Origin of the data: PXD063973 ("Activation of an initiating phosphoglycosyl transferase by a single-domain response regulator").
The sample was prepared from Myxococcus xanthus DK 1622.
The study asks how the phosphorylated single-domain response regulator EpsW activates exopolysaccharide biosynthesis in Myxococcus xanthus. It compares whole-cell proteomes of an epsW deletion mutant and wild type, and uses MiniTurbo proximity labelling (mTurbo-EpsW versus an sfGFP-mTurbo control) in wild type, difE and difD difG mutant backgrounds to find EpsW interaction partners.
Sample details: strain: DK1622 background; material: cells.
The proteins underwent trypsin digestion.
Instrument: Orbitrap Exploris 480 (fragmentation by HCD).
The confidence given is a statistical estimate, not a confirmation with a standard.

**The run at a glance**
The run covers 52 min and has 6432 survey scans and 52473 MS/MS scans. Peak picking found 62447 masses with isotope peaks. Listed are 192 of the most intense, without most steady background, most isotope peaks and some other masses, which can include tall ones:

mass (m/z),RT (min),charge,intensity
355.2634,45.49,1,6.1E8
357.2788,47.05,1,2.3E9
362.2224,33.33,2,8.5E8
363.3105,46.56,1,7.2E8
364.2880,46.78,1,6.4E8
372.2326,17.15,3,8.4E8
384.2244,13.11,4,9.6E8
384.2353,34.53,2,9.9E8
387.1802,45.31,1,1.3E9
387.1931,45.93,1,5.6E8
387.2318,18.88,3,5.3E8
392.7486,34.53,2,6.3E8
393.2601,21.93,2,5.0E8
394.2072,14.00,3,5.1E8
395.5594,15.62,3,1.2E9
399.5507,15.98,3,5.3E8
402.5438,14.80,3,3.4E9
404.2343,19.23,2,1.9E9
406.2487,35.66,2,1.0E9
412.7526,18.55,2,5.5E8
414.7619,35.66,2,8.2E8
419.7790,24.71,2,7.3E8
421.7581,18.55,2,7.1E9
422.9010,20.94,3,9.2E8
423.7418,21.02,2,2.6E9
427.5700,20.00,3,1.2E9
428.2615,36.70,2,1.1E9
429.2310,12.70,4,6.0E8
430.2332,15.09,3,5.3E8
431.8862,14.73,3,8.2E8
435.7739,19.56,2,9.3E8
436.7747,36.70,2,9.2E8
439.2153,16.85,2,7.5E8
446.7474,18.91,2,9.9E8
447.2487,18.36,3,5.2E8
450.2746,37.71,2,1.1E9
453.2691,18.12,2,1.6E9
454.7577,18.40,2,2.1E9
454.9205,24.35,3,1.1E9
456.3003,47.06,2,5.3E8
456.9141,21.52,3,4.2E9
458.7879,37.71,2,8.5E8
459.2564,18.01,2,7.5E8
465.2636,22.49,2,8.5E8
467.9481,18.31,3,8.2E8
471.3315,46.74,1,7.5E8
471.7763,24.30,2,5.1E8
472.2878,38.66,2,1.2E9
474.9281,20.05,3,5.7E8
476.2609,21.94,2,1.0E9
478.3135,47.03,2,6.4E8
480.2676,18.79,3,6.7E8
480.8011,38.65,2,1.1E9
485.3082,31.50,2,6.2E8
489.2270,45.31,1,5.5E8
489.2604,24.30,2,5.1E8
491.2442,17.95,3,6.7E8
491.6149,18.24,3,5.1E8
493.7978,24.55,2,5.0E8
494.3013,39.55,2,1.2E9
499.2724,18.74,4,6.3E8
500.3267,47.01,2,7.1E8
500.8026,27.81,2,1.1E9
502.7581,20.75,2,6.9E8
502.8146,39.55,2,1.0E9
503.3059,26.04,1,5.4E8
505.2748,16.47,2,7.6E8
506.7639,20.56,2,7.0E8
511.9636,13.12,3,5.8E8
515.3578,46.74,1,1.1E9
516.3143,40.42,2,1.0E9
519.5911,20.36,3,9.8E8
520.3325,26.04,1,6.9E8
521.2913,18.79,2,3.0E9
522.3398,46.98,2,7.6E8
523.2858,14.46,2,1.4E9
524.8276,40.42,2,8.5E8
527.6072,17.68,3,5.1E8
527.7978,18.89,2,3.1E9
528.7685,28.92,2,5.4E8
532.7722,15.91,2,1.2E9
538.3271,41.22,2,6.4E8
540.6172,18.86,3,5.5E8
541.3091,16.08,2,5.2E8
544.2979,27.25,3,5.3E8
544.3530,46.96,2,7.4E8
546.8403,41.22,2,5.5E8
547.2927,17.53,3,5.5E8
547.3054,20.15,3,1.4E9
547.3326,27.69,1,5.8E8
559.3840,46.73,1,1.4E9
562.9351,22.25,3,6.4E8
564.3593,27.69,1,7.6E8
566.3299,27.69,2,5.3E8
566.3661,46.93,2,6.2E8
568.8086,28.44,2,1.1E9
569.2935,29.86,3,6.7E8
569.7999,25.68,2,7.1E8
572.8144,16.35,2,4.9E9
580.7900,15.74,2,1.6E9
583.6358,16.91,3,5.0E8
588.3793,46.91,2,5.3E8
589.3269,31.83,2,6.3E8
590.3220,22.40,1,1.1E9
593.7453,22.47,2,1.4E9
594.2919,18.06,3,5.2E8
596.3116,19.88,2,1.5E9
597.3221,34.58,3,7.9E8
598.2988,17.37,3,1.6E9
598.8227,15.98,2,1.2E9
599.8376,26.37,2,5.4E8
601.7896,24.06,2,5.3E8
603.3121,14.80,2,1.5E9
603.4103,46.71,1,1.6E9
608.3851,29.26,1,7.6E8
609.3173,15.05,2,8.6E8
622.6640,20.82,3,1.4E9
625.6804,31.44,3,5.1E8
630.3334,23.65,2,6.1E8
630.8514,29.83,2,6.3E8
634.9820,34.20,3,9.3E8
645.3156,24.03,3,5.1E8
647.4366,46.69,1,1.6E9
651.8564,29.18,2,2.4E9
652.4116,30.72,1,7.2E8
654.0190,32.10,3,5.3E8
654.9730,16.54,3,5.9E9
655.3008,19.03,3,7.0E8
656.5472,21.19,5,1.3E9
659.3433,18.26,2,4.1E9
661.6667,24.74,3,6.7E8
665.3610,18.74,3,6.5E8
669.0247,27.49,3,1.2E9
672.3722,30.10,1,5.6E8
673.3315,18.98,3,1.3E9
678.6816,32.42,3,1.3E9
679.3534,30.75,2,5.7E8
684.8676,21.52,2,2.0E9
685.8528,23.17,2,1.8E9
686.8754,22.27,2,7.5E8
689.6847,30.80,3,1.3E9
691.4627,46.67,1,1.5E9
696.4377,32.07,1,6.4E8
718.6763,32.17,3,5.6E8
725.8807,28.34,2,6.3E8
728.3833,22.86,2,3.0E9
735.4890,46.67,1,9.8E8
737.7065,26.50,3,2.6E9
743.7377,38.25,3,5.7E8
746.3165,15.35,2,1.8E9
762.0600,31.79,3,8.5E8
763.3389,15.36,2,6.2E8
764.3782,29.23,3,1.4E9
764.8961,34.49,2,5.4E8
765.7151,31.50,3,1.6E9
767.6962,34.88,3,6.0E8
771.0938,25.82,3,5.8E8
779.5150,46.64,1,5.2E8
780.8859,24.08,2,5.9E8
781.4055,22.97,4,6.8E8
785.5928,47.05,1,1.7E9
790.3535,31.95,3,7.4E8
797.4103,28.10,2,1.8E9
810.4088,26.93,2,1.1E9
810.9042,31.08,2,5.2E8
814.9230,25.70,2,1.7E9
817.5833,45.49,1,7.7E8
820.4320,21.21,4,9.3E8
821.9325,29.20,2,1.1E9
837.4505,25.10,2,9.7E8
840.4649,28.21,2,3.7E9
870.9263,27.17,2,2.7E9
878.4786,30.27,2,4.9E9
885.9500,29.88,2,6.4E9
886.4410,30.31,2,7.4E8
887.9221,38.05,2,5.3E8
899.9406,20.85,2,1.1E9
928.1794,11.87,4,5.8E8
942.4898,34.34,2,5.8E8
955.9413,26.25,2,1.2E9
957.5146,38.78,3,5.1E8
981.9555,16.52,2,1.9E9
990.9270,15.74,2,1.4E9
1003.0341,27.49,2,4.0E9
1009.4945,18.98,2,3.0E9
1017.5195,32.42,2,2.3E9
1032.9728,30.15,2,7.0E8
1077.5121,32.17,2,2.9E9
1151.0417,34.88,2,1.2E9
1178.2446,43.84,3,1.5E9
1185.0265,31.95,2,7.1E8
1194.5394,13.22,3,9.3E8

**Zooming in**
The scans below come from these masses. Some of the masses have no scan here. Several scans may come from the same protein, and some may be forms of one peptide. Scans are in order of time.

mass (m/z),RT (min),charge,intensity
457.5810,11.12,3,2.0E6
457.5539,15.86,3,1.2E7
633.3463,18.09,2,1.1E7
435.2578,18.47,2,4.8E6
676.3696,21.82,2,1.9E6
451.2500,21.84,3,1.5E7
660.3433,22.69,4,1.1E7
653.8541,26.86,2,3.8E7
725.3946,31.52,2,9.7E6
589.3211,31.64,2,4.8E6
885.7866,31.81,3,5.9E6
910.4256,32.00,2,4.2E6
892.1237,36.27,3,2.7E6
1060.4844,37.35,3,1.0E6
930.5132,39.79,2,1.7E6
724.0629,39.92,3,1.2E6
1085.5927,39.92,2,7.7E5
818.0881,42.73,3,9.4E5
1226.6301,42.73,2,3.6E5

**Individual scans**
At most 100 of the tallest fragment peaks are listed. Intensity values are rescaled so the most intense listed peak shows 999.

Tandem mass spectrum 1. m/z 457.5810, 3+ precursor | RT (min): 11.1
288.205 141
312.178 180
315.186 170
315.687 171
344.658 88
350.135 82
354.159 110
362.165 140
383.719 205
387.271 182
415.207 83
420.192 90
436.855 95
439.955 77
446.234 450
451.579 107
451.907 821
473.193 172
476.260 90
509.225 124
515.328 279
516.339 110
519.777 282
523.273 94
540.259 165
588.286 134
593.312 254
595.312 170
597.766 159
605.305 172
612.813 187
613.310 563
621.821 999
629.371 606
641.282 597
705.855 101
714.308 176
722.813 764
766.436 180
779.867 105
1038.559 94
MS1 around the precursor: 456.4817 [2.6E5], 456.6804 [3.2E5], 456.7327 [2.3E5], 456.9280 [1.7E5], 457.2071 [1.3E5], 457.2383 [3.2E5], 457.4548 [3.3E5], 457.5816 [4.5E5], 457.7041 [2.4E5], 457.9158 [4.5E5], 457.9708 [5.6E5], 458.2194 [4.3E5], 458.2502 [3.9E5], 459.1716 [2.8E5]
Proposed sequence: KGFSANHNQVLR, probability 0.99
From: Glycosyl transferase, group 2 family protein (MXAN_1036, Q1DDH6)
Peaks accounted for:
* 288.21 = y2
* 315.19 = y5^2+
* 383.72 = y6^2+
* 387.27 = y3
* 420.19 = b8-NH3^2+
* 451.58 = parent-H2O^3+
* 451.91 = parent-NH3^3+
* 476.26 = y8^2+
* 515.33 = y4
* 519.78 = y9^2+
* 588.29 = b6-NH3
* 593.31 = y10^2+
* 605.31 = b6
* 612.81 = y11-H2O^2+
* 613.31 = y11-NH3^2+
* 621.82 = y11^2+
* 629.37 = y5
* 766.44 = y6
* 1038.56 = y9

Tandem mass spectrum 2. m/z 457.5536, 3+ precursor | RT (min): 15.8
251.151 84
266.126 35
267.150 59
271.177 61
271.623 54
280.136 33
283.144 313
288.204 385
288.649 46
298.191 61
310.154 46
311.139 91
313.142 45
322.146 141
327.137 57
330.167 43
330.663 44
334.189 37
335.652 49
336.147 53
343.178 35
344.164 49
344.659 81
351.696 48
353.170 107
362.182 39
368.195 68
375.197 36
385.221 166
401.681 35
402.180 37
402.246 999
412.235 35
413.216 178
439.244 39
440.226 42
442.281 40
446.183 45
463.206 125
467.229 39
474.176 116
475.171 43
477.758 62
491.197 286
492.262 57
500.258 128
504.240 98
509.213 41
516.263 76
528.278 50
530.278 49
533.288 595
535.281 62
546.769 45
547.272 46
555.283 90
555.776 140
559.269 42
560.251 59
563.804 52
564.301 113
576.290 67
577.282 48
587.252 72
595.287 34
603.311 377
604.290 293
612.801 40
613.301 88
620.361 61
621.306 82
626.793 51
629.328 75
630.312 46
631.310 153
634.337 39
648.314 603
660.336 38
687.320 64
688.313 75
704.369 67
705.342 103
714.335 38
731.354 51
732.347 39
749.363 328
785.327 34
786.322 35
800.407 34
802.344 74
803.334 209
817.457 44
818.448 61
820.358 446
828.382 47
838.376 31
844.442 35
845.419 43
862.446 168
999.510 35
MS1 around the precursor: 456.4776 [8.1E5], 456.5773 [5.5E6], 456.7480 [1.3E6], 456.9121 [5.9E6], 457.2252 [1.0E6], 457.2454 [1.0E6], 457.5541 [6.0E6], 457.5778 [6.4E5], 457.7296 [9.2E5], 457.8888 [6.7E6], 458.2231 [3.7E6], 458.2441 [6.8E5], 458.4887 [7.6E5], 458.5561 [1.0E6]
Proposed sequence: ENQHLTDMNLR, probability 0.99
From: NADH dehydrogenase I, M subunit (MXAN_1081, Q1DDD2)
Peaks accounted for:
* 251.15 = HL internal
* 266.13 = QH internal
* 267.15 = y4^2+
* 271.18 = y2-NH3
* 288.20 = y2
* 330.17 = LTD internal
* 353.17 = b6-H2O^2+
* 362.18 = b6^2+
* 385.22 = y3-NH3
* 402.25 = y3
* 467.23 = HLTD internal
* 491.20 = b4-H2O
* 500.26 = y8^2+
* 509.21 = b4
* 516.26 = y4-NH3
* 533.29 = y4
* 555.28 = y9-H2O^2+
* 555.78 = y9-NH3^2+
* 604.29 = b5-H2O
* 612.80 = y10-NH3^2+
* 621.31 = y10^2+
* 630.31 = y5-H2O
* 648.31 = y5
* 705.34 = b6-H2O
* 731.35 = y6-H2O
* 732.35 = y6-NH3
* 749.36 = y6
* 820.36 = b7-H2O
* 838.38 = b7
* 844.44 = y7-H2O
* 845.42 = y7-NH3
* 862.45 = y7
* 999.51 = y8

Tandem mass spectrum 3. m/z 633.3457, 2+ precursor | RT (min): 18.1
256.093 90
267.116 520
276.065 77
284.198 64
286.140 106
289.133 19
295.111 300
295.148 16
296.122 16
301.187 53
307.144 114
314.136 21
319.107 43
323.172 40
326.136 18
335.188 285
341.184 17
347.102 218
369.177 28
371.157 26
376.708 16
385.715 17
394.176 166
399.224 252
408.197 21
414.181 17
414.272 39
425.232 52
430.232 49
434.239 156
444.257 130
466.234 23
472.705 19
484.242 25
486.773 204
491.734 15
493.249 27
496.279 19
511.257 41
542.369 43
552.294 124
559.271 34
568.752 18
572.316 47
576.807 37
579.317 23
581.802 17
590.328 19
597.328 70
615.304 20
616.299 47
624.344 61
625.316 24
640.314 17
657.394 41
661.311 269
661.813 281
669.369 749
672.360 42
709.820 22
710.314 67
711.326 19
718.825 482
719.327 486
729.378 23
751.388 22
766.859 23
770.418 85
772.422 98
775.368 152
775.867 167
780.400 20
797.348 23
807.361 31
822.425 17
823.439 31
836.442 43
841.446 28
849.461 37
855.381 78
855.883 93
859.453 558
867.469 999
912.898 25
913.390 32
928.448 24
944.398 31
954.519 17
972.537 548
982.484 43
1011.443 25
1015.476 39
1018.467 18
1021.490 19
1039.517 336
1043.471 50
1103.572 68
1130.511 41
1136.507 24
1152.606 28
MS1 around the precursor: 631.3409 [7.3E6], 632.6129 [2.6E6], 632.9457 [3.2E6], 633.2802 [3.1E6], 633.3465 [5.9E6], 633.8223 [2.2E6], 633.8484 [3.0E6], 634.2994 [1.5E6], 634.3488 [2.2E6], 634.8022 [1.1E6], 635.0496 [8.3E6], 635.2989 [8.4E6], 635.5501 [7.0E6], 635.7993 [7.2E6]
Proposed sequence: LLGDPTPGAPATR, probability 0.99
From: Phospholipase/carboxylesterase family protein (MXAN_5251, Q1D1S0)
Peaks accounted for:
* 284.20 = b3
* 286.14 = LGD internal
* 314.14 = DPT internal
* 323.17 = PGAP internal
* 335.19 = y7^2+
* 341.18 = APAT internal
* 371.16 = GDPT internal
* 376.71 = y8-H2O^2+
* 385.72 = y8^2+
* 399.22 = b4
* 425.23 = y9-H2O^2+
* 434.24 = y9^2+
* 444.26 = y4
* 496.28 = b5
* 511.26 = y11-H2O^2+
* 572.32 = y6
* 576.81 = y12^2+
* 579.32 = b6-H2O
* 597.33 = b6
* 624.34 = parent-H2O^2+
* 669.37 = y7
* 770.42 = y8
* 849.46 = y9-H2O
* 867.47 = y9
* 1039.52 = y11
* 1152.61 = y12
Further peaks fit a co-eluting peptide: ADC[Carbamidomethyl]INGPRPC[Carbamidomethyl]NFVSC[Carbamidomethyl]K, 3+, precursor 632.28. Ions: y2 307.14, b3 347.10, y3 394.18, y5 640.31, y8 1011.44

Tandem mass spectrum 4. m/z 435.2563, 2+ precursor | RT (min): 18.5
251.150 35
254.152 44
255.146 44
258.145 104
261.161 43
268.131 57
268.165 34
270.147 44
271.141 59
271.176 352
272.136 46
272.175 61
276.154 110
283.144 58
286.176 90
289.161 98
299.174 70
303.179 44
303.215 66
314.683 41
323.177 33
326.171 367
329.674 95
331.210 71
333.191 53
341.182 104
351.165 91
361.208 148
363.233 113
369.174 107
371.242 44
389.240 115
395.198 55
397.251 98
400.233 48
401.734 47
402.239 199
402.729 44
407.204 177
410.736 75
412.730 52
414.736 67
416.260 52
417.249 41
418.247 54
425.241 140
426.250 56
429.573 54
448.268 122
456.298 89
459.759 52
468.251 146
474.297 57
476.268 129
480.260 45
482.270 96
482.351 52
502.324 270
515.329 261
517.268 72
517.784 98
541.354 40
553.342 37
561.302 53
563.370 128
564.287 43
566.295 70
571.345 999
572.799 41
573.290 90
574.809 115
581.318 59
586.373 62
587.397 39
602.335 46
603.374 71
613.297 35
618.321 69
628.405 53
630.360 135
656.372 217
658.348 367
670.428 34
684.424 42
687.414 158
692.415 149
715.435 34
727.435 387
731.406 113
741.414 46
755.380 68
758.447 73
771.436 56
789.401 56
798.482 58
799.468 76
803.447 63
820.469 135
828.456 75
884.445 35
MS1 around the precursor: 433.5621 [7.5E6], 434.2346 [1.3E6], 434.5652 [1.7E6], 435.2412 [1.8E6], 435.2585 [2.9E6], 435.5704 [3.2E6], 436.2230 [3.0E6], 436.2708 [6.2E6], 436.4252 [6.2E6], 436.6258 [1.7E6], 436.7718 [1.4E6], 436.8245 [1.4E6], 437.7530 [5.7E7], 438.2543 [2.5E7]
Proposed sequence: AAGVPIDVK, probability 0.55; alternatively anything else, probability 0.45
From: Phospholipase/carboxylesterase family protein (MXAN_5251, Q1D1S0), if the peptide is right
Peaks accounted for:
* 271.18 = a4
* 286.18 = y5^2+
* 299.17 = b4
* 361.21 = y3
* 426.25 = parent-H2O^2+
* 474.30 = y4
* 553.34 = y5-H2O
* 571.35 = y5
* 727.44 = y7
* 798.48 = y8

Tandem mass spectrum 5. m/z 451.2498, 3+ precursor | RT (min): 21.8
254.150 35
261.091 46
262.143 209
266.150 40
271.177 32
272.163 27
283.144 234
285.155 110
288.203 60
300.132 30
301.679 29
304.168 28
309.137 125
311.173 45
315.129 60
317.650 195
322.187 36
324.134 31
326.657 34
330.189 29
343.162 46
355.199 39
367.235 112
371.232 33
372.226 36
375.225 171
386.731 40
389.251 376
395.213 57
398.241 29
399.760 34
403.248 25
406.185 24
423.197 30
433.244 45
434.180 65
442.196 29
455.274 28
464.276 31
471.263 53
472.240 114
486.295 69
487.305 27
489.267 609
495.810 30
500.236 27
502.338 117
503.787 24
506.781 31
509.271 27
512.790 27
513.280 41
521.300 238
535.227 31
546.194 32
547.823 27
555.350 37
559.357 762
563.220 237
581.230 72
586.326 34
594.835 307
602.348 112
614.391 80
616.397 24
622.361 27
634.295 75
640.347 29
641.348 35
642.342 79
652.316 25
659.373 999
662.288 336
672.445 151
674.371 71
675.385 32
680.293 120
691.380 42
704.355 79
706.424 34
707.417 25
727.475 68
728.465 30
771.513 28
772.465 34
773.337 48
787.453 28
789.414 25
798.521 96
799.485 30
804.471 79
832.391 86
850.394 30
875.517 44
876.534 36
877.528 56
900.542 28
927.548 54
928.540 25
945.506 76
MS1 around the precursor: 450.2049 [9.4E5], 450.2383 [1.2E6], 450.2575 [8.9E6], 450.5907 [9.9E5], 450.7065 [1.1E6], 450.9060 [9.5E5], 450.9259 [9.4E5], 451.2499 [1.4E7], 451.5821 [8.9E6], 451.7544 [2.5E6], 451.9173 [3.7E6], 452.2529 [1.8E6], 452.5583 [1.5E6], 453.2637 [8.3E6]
Proposed sequence: EQGHEVIGITLR, probability 0.99
From: tRNA-specific 2-thiouridylase MnmA (mnmA, Q1D6N0)
Peaks accounted for:
* 254.15 = GIT-H2O internal
* 271.18 = y2-NH3
* 272.16 = GIT internal
* 288.20 = y2
* 315.13 = b3
* 372.23 = y3-NH3
* 389.25 = y3
* 423.20 = GHEV internal
* 434.18 = b4-H2O
* 502.34 = y4
* 547.82 = y10^2+
* 559.36 = y5
* 563.22 = b5-H2O
* 581.23 = b5
* 662.29 = b6-H2O
* 672.45 = y6
* 680.29 = b6
* 771.51 = y7
* 832.39 = b8-H2O
* 850.39 = b8
* 900.54 = y8

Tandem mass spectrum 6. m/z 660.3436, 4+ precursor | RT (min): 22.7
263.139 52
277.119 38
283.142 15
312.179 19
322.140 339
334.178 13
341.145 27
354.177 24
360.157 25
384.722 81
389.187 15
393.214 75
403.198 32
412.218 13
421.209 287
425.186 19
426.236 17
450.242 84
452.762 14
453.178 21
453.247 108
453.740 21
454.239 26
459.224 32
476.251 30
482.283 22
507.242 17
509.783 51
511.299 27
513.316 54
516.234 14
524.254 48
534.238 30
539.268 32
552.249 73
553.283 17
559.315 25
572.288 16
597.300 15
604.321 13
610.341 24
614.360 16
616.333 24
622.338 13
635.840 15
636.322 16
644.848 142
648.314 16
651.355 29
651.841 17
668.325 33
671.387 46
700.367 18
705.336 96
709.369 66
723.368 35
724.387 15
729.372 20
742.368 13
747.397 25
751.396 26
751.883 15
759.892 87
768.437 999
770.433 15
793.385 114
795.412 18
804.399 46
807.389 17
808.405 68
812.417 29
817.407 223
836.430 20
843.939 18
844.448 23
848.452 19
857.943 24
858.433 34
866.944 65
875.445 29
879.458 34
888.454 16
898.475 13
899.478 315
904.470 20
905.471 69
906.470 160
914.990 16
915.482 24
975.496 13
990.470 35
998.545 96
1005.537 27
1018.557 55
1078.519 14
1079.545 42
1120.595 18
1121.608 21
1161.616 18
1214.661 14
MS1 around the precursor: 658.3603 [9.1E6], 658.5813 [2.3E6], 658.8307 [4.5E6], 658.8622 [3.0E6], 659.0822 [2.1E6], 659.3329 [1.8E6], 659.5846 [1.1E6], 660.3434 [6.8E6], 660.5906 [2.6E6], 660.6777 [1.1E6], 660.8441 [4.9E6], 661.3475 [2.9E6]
Proposed sequence: VAGPQPAGDIVDTEGNVLGTHQGIHR, probability 0.90
From: tRNA-specific 2-thiouridylase MnmA (mnmA, Q1D6N0)
Peaks accounted for:
* 283.14 = GPQ internal
* 312.18 = y2
* 341.15 = PAGD internal
* 354.18 = AGPQ internal
* 453.25 = b5
* 482.28 = y4
* 509.78 = y9^2+
* 559.32 = y10^2+
* 610.34 = y5
* 616.33 = y11^2+
* 635.84 = y12-H2O^2+
* 644.85 = y12^2+
* 700.37 = y13-H2O^2+
* 709.37 = y13^2+
* 729.37 = y21^3+
* 747.40 = y6
* 759.89 = y14^2+
* 793.39 = b9
* 804.40 = y23^3+
* 808.41 = y15-H2O^2+
* 817.41 = y15^2+
* 848.45 = y7
* 857.94 = y16-H2O^2+
* 858.43 = y16-NH3^2+
* 866.94 = y16^2+
* 888.45 = b10-H2O
* 905.47 = y8
* 906.47 = b10
* 1005.54 = b11
* 1018.56 = y9

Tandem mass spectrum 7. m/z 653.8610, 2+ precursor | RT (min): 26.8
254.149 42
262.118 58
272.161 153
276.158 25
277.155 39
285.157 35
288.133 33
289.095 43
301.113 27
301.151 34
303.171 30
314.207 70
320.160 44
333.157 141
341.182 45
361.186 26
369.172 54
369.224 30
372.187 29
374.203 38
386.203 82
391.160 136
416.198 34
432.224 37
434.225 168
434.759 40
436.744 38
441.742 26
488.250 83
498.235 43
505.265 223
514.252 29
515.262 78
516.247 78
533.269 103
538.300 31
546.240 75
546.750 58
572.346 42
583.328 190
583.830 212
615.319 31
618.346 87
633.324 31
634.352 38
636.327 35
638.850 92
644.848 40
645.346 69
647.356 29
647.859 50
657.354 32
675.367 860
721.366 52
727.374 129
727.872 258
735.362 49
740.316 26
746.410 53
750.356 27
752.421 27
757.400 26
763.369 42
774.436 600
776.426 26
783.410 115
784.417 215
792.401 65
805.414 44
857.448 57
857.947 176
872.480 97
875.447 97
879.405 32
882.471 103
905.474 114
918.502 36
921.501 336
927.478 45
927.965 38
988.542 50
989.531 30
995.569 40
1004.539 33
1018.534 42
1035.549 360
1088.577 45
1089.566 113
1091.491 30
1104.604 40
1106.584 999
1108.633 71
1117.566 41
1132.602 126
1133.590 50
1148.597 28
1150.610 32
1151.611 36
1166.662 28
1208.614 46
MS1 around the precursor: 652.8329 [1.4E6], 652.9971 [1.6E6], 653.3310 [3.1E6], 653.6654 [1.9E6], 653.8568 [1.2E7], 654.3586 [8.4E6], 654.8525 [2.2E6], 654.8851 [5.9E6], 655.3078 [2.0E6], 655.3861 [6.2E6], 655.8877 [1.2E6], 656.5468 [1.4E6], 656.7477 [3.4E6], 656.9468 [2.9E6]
Proposed sequence: not identified
Some peaks fit a peptide that may have been co-isolated: TVANFVGLATGEK, 2+, precursor 653.86. Ions: b3 272.16, y2 276.16, b4 386.20, y4 434.23, y5 505.27, b5 533.27, y6 618.35, y7 675.37, y8 774.44, y9 921.50, y10 1035.55, y11 1106.58

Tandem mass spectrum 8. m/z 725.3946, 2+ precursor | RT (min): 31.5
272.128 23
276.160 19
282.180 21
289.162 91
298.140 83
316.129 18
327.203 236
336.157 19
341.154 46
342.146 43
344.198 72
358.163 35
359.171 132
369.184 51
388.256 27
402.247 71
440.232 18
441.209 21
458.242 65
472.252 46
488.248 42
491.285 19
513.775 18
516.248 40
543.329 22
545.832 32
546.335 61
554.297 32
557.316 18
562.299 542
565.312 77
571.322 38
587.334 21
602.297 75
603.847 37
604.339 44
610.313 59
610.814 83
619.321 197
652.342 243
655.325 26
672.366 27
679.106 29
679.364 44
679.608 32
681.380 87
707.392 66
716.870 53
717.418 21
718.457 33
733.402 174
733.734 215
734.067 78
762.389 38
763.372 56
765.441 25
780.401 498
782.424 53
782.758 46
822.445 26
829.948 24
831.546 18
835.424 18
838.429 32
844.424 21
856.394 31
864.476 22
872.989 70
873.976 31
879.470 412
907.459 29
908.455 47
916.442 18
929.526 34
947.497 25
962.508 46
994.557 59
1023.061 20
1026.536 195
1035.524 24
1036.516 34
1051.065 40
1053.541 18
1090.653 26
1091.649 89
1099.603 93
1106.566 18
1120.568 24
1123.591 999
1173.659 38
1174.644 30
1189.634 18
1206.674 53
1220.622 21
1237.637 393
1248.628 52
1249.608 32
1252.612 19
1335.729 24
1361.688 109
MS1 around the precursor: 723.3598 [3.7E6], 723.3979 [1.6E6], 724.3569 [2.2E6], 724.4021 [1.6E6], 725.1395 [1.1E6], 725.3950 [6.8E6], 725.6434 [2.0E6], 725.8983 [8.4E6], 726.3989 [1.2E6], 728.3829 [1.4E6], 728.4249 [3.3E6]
Proposed sequence: VINPFVQSYLGGR, probability 0.99
From: tRNA-specific 2-thiouridylase MnmA (mnmA, Q1D6N0)
Peaks accounted for:
* 289.16 = y3
* 327.20 = b3
* 344.20 = PFV internal
* 359.17 = NPF internal
* 402.25 = y4
* 458.24 = NPFV internal
* 513.78 = y9^2+
* 543.33 = a5
* 554.30 = b5-NH3
* 562.30 = y10^2+
* 565.31 = y5
* 571.32 = b5
* 610.31 = y11-H2O^2+
* 610.81 = y11-H2O^2+ iso1
* 619.32 = y11^2+
* 652.34 = y6
* 762.39 = y7-H2O
* 763.37 = y7-NH3
* 780.40 = y7
* 879.47 = y8
* 1026.54 = y9
* 1106.57 = y10-NH3
* 1123.59 = y10
* 1237.64 = y11

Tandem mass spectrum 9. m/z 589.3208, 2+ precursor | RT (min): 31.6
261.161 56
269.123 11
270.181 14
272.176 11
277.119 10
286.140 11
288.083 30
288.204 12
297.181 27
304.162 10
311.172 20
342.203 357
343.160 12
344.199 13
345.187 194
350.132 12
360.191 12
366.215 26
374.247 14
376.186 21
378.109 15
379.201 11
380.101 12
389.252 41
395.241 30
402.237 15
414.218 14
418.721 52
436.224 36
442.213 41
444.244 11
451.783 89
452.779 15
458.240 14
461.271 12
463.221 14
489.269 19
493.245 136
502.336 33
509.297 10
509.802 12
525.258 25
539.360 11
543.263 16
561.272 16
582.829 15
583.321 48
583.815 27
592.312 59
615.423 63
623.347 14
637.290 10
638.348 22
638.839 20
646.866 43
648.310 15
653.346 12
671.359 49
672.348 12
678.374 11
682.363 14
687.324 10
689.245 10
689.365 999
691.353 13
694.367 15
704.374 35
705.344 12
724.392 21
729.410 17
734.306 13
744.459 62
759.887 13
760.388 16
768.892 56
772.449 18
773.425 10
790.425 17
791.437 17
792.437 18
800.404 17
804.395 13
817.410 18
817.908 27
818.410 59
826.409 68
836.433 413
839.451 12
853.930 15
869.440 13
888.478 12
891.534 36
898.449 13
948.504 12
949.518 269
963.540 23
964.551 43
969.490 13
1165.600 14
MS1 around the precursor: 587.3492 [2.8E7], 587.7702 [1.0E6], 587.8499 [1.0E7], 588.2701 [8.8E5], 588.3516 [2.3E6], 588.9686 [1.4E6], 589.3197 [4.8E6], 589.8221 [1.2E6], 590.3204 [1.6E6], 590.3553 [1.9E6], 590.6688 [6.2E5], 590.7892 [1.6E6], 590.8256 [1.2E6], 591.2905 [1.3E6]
Proposed sequence: DILFPVGGMTK, probability 0.99
From: tRNA-specific 2-thiouridylase MnmA (mnmA, Q1D6N0)
Peaks accounted for:
* 261.16 = LF internal
* 311.17 = PVGG internal
* 342.20 = b3
* 344.20 = FPV internal
* 345.19 = y7^2+
* 374.25 = ILF internal
* 379.20 = y3
* 418.72 = y8^2+
* 436.22 = y4
* 442.21 = PVGGM internal
* 489.27 = b4
* 493.25 = y5
* 543.26 = PVGGMT internal
* 592.31 = y6
* 671.36 = y7-H2O
* 689.37 = y7
* 836.43 = y8
* 949.52 = y9

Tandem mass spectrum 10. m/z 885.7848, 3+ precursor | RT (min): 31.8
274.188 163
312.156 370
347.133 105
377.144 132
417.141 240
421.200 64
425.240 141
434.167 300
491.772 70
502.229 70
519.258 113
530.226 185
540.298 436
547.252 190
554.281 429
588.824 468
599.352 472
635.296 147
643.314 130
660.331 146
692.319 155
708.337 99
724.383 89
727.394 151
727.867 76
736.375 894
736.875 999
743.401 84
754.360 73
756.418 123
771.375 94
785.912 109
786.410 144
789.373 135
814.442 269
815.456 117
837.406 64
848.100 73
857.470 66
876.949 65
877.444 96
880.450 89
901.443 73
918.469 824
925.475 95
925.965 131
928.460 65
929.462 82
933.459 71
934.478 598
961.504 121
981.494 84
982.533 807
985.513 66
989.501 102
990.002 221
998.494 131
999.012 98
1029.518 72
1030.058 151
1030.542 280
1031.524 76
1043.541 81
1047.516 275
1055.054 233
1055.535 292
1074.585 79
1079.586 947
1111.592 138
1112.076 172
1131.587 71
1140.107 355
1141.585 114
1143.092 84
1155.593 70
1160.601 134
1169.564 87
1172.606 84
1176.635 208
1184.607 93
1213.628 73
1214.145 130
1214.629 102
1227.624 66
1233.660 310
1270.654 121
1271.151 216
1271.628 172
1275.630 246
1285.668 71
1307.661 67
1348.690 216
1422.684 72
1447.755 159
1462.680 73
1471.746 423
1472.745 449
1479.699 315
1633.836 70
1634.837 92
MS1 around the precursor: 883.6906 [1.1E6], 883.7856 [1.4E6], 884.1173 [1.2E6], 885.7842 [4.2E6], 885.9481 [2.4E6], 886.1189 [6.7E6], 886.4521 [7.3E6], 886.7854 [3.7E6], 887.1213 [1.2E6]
Proposed sequence: DNFGLLQPHWVDGPPPASQPVEVR, probability 0.99
From: tRNA-specific 2-thiouridylase MnmA (mnmA, Q1D6N0)
Peaks accounted for:
* 274.19 = y2
* 377.14 = b3
* 417.14 = b4-NH3
* 421.20 = PHW internal
* 425.24 = PVEV internal
* 434.17 = b4
* 491.77 = y9^2+
* 519.26 = a5
* 530.23 = b5-NH3
* 540.30 = y10^2+
* 547.25 = b5
* 588.82 = y11^2+
* 599.35 = y5
* 635.30 = PHWVD internal
* 643.31 = b6-NH3
* 660.33 = b6
* 692.32 = PHWVDG internal
* 724.38 = y14^2+
* 771.38 = b7-NH3
* 814.44 = y7
* 837.41 = b15^2+
* 876.95 = y16-H2O^2+
* 877.44 = y16-NH3^2+
* 925.48 = y17-H2O^2+
* 925.97 = y17-NH3^2+
* 934.48 = y17^2+
* 982.53 = y9
* 989.50 = y18-H2O^2+
* 990.00 = y18-NH3^2+
* 1055.05 = y19^2+
* 1079.59 = y10
* 1111.59 = y20^2+
* 1131.59 = y21-NH3^2+
* 1140.11 = y21^2+
* 1176.64 = y11
* 1213.63 = y22^2+
* 1233.66 = y12
* 1270.65 = y23^2+
* 1271.15 = y23^2+ iso1
* 1307.66 = b11
* 1348.69 = y13
* 1422.68 = b12
* 1447.76 = y14
* 1462.68 = b13-NH3
* 1479.70 = b13
* 1633.84 = y15
* 1634.84 = y15 iso1
Further peaks fit a co-eluting peptide: EAVPVDLEPLGNDQFK, 2+, precursor 885.95. Ions: y6 708.34, y8 918.47, y9 1047.52, y10 1160.60, y11 1275.63, y13 1471.75

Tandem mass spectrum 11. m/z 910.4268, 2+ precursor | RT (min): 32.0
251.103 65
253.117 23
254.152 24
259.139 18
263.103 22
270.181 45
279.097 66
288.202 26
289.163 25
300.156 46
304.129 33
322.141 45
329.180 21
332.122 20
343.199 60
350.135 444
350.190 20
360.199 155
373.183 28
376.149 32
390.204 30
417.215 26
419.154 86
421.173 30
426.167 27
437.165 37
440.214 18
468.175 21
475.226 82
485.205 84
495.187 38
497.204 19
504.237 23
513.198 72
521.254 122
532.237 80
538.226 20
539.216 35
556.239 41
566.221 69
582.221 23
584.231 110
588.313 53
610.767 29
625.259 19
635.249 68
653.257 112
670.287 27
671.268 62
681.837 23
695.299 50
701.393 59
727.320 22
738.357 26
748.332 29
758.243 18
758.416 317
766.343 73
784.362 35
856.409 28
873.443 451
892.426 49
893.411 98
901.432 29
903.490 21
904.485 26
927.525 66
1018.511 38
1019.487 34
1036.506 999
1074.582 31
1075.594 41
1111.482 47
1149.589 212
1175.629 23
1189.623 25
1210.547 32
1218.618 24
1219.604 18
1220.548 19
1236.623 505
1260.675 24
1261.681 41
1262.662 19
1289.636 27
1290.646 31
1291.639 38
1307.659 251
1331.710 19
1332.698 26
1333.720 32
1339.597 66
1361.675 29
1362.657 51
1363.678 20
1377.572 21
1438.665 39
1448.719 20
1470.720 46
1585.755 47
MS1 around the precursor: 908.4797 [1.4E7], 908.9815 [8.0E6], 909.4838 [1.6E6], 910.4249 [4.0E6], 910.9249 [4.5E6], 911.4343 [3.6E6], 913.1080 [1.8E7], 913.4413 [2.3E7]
Proposed sequence: SFDYASIYN[Deamidated]GLLDANR, probability 0.99
From: NADH dehydrogenase I, M subunit (MXAN_1081, Q1DDD2)
Peaks accounted for:
* 251.10 = DY-CO internal
* 263.10 = FD internal
* 279.10 = DY internal
* 289.16 = y2
* 300.16 = LDA internal
* 322.14 = a3
* 332.12 = b3-H2O
* 350.14 = b3
* 360.20 = y3
* 426.17 = FDY internal
* 437.17 = DYAS internal
* 475.23 = y4
* 485.21 = a4
* 495.19 = b4-H2O
* 497.20 = FDYA internal
* 513.20 = b4
* 556.24 = a5
* 566.22 = b5-H2O
* 584.23 = b5
* 588.31 = y5
* 653.26 = b6-H2O
* 671.27 = b6
* 701.39 = y6
* 758.42 = y7
* 766.34 = b7-H2O
* 856.41 = y8-NH3
* 873.44 = y8
* 901.43 = parent-H2O^2+
* 1019.49 = y9-NH3
* 1036.51 = y9
* 1149.59 = y10
* 1218.62 = y11-H2O
* 1219.60 = y11-NH3
* 1236.62 = y11
* 1307.66 = y12
* 1470.72 = y13
* 1585.76 = y14

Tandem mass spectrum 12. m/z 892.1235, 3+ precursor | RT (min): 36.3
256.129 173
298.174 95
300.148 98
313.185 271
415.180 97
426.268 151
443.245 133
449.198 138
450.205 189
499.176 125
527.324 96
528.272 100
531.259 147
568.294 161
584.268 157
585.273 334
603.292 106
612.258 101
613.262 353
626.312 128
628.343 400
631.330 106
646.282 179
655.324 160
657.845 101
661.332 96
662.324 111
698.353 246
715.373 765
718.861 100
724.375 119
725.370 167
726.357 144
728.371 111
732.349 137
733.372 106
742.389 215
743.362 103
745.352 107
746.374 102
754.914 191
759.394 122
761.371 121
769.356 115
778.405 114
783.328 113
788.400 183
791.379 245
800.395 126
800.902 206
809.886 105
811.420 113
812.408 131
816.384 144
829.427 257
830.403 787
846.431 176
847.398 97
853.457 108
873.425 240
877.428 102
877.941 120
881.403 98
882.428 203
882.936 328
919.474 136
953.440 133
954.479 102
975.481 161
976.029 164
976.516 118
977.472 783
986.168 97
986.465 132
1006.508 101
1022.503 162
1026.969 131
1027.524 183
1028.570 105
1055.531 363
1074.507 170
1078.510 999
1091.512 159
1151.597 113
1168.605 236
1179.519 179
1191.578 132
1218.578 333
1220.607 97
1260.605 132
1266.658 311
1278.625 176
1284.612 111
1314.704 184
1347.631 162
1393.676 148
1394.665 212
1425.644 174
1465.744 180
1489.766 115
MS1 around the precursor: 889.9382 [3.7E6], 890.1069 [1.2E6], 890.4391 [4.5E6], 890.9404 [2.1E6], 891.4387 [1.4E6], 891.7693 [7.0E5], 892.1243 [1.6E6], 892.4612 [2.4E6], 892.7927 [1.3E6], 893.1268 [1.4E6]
Proposed sequence: QALLTSQSPELLDSLTFDSPEQVR, probability 0.99
From: Uncharacterized protein (MXAN_7233, Q1CW77)
Peaks accounted for:
* 313.19 = b3
* 426.27 = b4
* 527.32 = b5
* 531.26 = y9-NH3^2+
* 568.29 = PELLD internal
* 628.34 = y5
* 655.32 = PELLDS internal
* 698.35 = y6-NH3
* 715.37 = y6
* 725.37 = b7-NH3
* 745.35 = y13-NH3^2+
* 811.42 = b8-H2O
* 812.41 = b8-NH3
* 829.43 = b8
* 830.40 = y7
* 977.47 = y8
* 1022.50 = y18-NH3^2+
* 1055.53 = b10
* 1074.51 = y19^2+
* 1078.51 = y9
* 1151.60 = b11-NH3
* 1168.61 = b11
* 1191.58 = y10
* 1260.61 = y11-H2O
* 1278.63 = y11
* 1393.68 = y12
* 1465.74 = b14-H2O

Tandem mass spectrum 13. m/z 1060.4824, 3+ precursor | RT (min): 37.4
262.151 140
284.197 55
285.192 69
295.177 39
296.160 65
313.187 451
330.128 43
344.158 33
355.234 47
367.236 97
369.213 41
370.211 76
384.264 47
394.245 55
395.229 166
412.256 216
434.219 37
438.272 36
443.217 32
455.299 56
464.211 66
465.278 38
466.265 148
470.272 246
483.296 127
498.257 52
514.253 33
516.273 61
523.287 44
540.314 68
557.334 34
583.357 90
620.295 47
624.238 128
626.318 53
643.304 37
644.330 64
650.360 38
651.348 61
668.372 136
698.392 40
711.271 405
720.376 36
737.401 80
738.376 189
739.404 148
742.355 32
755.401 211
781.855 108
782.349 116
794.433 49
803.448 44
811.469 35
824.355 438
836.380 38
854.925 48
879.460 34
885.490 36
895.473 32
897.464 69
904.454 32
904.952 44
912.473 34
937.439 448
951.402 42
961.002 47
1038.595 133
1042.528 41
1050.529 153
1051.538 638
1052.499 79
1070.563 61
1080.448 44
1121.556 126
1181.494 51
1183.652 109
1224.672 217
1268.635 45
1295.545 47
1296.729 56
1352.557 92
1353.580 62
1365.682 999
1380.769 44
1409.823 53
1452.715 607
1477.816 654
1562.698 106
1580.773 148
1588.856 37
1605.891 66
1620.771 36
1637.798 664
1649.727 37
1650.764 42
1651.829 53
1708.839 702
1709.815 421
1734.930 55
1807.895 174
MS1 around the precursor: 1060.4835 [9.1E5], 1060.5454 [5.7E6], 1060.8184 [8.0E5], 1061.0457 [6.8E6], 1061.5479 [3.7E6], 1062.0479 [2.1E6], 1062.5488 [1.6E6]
Proposed sequence: EEALAEVGLLDEQMSPLGNTEDTDWC[Carbamidomethyl]VR with an M+2 precursor, probability 0.80; alternatively EEALAEVGLLDEQ[Deamidated]MSPLGNTEDTDWC[Carbamidomethyl]VR with an M+1 precursor, probability 0.10
From: Glycosyl transferase, group 2 family protein (MXAN_1036, Q1DDH6)
Peaks accounted for (best match):
* 330.13 = b3
* 434.22 = y3
* 443.22 = b4
* 514.25 = b5
* 620.30 = y4
* 643.30 = b6
* 742.36 = b7
* 781.86 = y13^2+
* 836.38 = y6
* 912.47 = b9
* 951.40 = y7
* 1080.45 = y8
* 1181.49 = y9
* 1295.55 = y10
* 1352.56 = y11
* 1562.70 = y13
* 1649.73 = y14
* 1807.90 = b17-H2O

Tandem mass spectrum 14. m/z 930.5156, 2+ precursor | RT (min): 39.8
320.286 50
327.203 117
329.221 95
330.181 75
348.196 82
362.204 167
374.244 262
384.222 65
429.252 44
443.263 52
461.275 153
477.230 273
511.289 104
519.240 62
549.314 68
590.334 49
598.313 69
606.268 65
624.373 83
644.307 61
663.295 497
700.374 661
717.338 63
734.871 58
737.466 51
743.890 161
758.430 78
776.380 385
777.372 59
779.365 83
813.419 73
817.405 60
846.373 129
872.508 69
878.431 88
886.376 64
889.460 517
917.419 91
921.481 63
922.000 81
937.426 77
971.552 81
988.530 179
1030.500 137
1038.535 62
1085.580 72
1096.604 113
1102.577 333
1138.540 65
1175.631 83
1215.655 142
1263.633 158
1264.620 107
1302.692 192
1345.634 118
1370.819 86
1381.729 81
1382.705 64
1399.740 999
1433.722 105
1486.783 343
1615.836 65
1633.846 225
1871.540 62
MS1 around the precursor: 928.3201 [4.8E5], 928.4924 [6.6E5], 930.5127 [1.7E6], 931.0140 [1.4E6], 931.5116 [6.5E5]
Proposed sequence: LLFSPSLNVLLGEN[Deamidated]GTGK, probability 0.90
From: Uncharacterized protein (MXAN_7233, Q1CW77)
Peaks accounted for:
* 327.20 = LNV internal
* 362.20 = y4
* 374.24 = b3
* 443.26 = b4-H2O
* 461.28 = b4
* 477.23 = y5
* 511.29 = PSLNV internal
* 606.27 = y6
* 624.37 = PSLNVL internal
* 663.30 = y7
* 700.37 = y14^2+
* 743.89 = y15^2+
* 776.38 = y8
* 889.46 = y9
* 922.00 = parent-NH3^2+
* 971.55 = b9
* 988.53 = y10
* 1102.58 = y11
* 1215.66 = y12
* 1302.69 = y13
* 1381.73 = y14-H2O
* 1382.71 = y14-NH3
* 1399.74 = y14
* 1486.78 = y15
* 1615.84 = y16-H2O
* 1633.85 = y16

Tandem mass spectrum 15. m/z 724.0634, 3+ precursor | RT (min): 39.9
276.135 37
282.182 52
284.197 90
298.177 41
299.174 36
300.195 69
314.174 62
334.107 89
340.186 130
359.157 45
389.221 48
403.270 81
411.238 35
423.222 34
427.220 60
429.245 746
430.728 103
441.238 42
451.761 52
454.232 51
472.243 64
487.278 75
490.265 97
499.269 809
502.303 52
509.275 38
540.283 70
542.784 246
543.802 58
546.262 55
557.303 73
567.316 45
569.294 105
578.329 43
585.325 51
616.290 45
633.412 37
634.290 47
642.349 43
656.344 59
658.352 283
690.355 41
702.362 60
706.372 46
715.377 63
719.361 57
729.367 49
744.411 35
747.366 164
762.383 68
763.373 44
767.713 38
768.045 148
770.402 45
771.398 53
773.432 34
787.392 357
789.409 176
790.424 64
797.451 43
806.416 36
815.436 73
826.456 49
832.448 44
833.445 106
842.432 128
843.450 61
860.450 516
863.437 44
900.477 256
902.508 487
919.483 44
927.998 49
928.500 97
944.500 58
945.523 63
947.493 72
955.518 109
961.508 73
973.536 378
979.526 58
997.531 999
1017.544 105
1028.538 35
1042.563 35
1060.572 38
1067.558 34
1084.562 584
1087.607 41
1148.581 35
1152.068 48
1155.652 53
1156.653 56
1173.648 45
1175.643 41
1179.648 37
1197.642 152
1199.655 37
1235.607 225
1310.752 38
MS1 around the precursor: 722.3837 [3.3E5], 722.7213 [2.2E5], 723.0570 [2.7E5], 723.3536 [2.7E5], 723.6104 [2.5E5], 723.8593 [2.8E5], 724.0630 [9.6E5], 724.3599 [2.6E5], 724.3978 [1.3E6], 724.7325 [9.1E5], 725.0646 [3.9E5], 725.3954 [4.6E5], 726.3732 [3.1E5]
Proposed sequence: LLGFASAEALLSPLETQPQGK, probability 0.99
From: Uncharacterized protein (MXAN_7233, Q1CW77)
Peaks accounted for:
* 276.14 = GFA internal
* 284.20 = b3
* 298.18 = LSP internal
* 314.17 = EAL internal
* 340.19 = PLE internal
* 359.16 = ETQ internal
* 389.22 = LGFA internal
* 427.22 = SPLE internal
* 429.25 = y4
* 472.24 = LETQ internal
* 490.27 = y9-H2O^2+
* 499.27 = y9^2+
* 502.30 = b5
* 542.78 = y10^2+
* 557.30 = y5
* 569.29 = PLETQ internal
* 658.35 = y6
* 771.40 = b8-H2O
* 787.39 = y7
* 789.41 = b8
* 842.43 = b9-H2O
* 860.45 = b9
* 900.48 = y8
* 955.52 = b10-H2O
* 973.54 = b10
* 979.53 = y9-H2O
* 997.53 = y9
* 1084.56 = y10
* 1173.65 = b12
* 1197.64 = y11

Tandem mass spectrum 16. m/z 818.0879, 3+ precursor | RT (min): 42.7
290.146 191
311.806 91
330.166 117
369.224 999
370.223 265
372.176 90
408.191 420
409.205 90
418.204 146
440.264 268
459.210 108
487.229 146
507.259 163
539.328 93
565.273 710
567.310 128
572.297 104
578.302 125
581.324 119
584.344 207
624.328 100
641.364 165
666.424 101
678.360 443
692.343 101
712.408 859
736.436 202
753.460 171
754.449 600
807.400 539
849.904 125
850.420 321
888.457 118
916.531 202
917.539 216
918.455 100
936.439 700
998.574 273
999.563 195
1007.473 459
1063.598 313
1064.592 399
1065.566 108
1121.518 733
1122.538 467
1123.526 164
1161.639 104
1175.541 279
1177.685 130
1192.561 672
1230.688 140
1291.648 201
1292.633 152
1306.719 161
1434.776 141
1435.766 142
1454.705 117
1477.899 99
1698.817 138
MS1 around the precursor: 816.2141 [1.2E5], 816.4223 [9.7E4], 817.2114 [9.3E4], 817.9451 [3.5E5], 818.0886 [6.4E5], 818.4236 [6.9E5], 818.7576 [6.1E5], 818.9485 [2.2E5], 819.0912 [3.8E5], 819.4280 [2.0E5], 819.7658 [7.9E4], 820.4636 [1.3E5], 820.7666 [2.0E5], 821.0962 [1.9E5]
Proposed sequence: AVAQTLGIPFYVANAEEIFQDR, probability 0.99
From: tRNA-specific 2-thiouridylase MnmA (mnmA, Q1D6N0)
Peaks accounted for:
* 290.15 = y2
* 372.18 = EEI internal
* 408.19 = PFY internal
* 418.20 = y3
* 507.26 = PFYV internal
* 565.27 = y4
* 567.31 = b6-NH3
* 578.30 = PFYVA internal
* 584.34 = b6
* 624.33 = b7-NH3
* 641.36 = b7
* 678.36 = y5
* 692.34 = PFYVAN internal
* 736.44 = b8-H2O
* 754.45 = b8
* 807.40 = y6
* 849.90 = y14^2+
* 936.44 = y7
* 998.57 = b10
* 1007.47 = y8
* 1121.52 = y9
* 1161.64 = b11
* 1175.54 = y10-NH3
* 1192.56 = y10
* 1291.65 = y11
* 1454.71 = y12
* 1698.82 = y14

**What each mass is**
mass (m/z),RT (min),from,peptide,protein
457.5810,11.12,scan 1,KGFSANHNQVLR,"Glycosyl transferase, group 2 family protein (Q1DDH6)"
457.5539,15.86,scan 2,ENQHLTDMNLR,"NADH dehydrogenase I, M subunit (Q1DDD2)"
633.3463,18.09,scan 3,LLGDPTPGAPATR,Phospholipase/carboxylesterase family protein (Q1D1S0)
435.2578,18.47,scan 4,AAGVPIDVK (uncertain),"Phospholipase/carboxylesterase family protein (Q1D1S0), if the peptide is right"
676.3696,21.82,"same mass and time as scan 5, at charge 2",EQGHEVIGITLR,mnmA
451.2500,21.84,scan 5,EQGHEVIGITLR,mnmA
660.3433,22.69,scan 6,VAGPQPAGDIVDTEGNVLGTHQGIHR,mnmA
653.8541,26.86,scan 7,no label,-
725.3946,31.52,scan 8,VINPFVQSYLGGR,mnmA
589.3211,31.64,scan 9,DILFPVGGMTK,mnmA
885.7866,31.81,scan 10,DNFGLLQPHWVDGPPPASQPVEVR,mnmA
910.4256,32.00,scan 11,SFDYASIYN[Deamidated]GLLDANR,"NADH dehydrogenase I, M subunit (Q1DDD2)"
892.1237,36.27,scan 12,QALLTSQSPELLDSLTFDSPEQVR,Uncharacterized protein (Q1CW77)
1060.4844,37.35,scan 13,EEALAEVGLLDEQMSPLGNTEDTDWC[Carbamidomethyl]VR with an M+2 precursor (uncertain),"Glycosyl transferase, group 2 family protein (Q1DDH6)"
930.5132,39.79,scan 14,LLFSPSLNVLLGEN[Deamidated]GTGK,Uncharacterized protein (Q1CW77)
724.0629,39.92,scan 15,LLGFASAEALLSPLETQPQGK,Uncharacterized protein (Q1CW77)
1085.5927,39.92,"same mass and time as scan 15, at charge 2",LLGFASAEALLSPLETQPQGK,Uncharacterized protein (Q1CW77)
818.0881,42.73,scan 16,AVAQTLGIPFYVANAEEIFQDR,mnmA
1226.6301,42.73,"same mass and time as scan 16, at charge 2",AVAQTLGIPFYVANAEEIFQDR,mnmA

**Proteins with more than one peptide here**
- Scans 1 and 13: 2 peptides of Glycosyl transferase, group 2 family protein (MXAN_1036, Q1DDH6). These scans cover residues 68-79 and 183-210 of its 316 residues.
- Scans 2 and 11: 2 peptides of NADH dehydrogenase I, M subunit (MXAN_1081, Q1DDD2). These scans cover residues 198-213 and 483-493 of its 577 residues.
- Scans 5, 6, 8, 9, 10 and 16: 6 peptides of tRNA-specific 2-thiouridylase MnmA (mnmA, Q1D6N0). These scans cover residues 22-33, 57-91, 160-170, 208-233 and 273-296 of its 348 residues.
- Scans 12, 14 and 15: 3 peptides of Uncharacterized protein (MXAN_7233, Q1CW77). These scans cover residues 95-112, 323-343 and 415-438 of its 487 residues.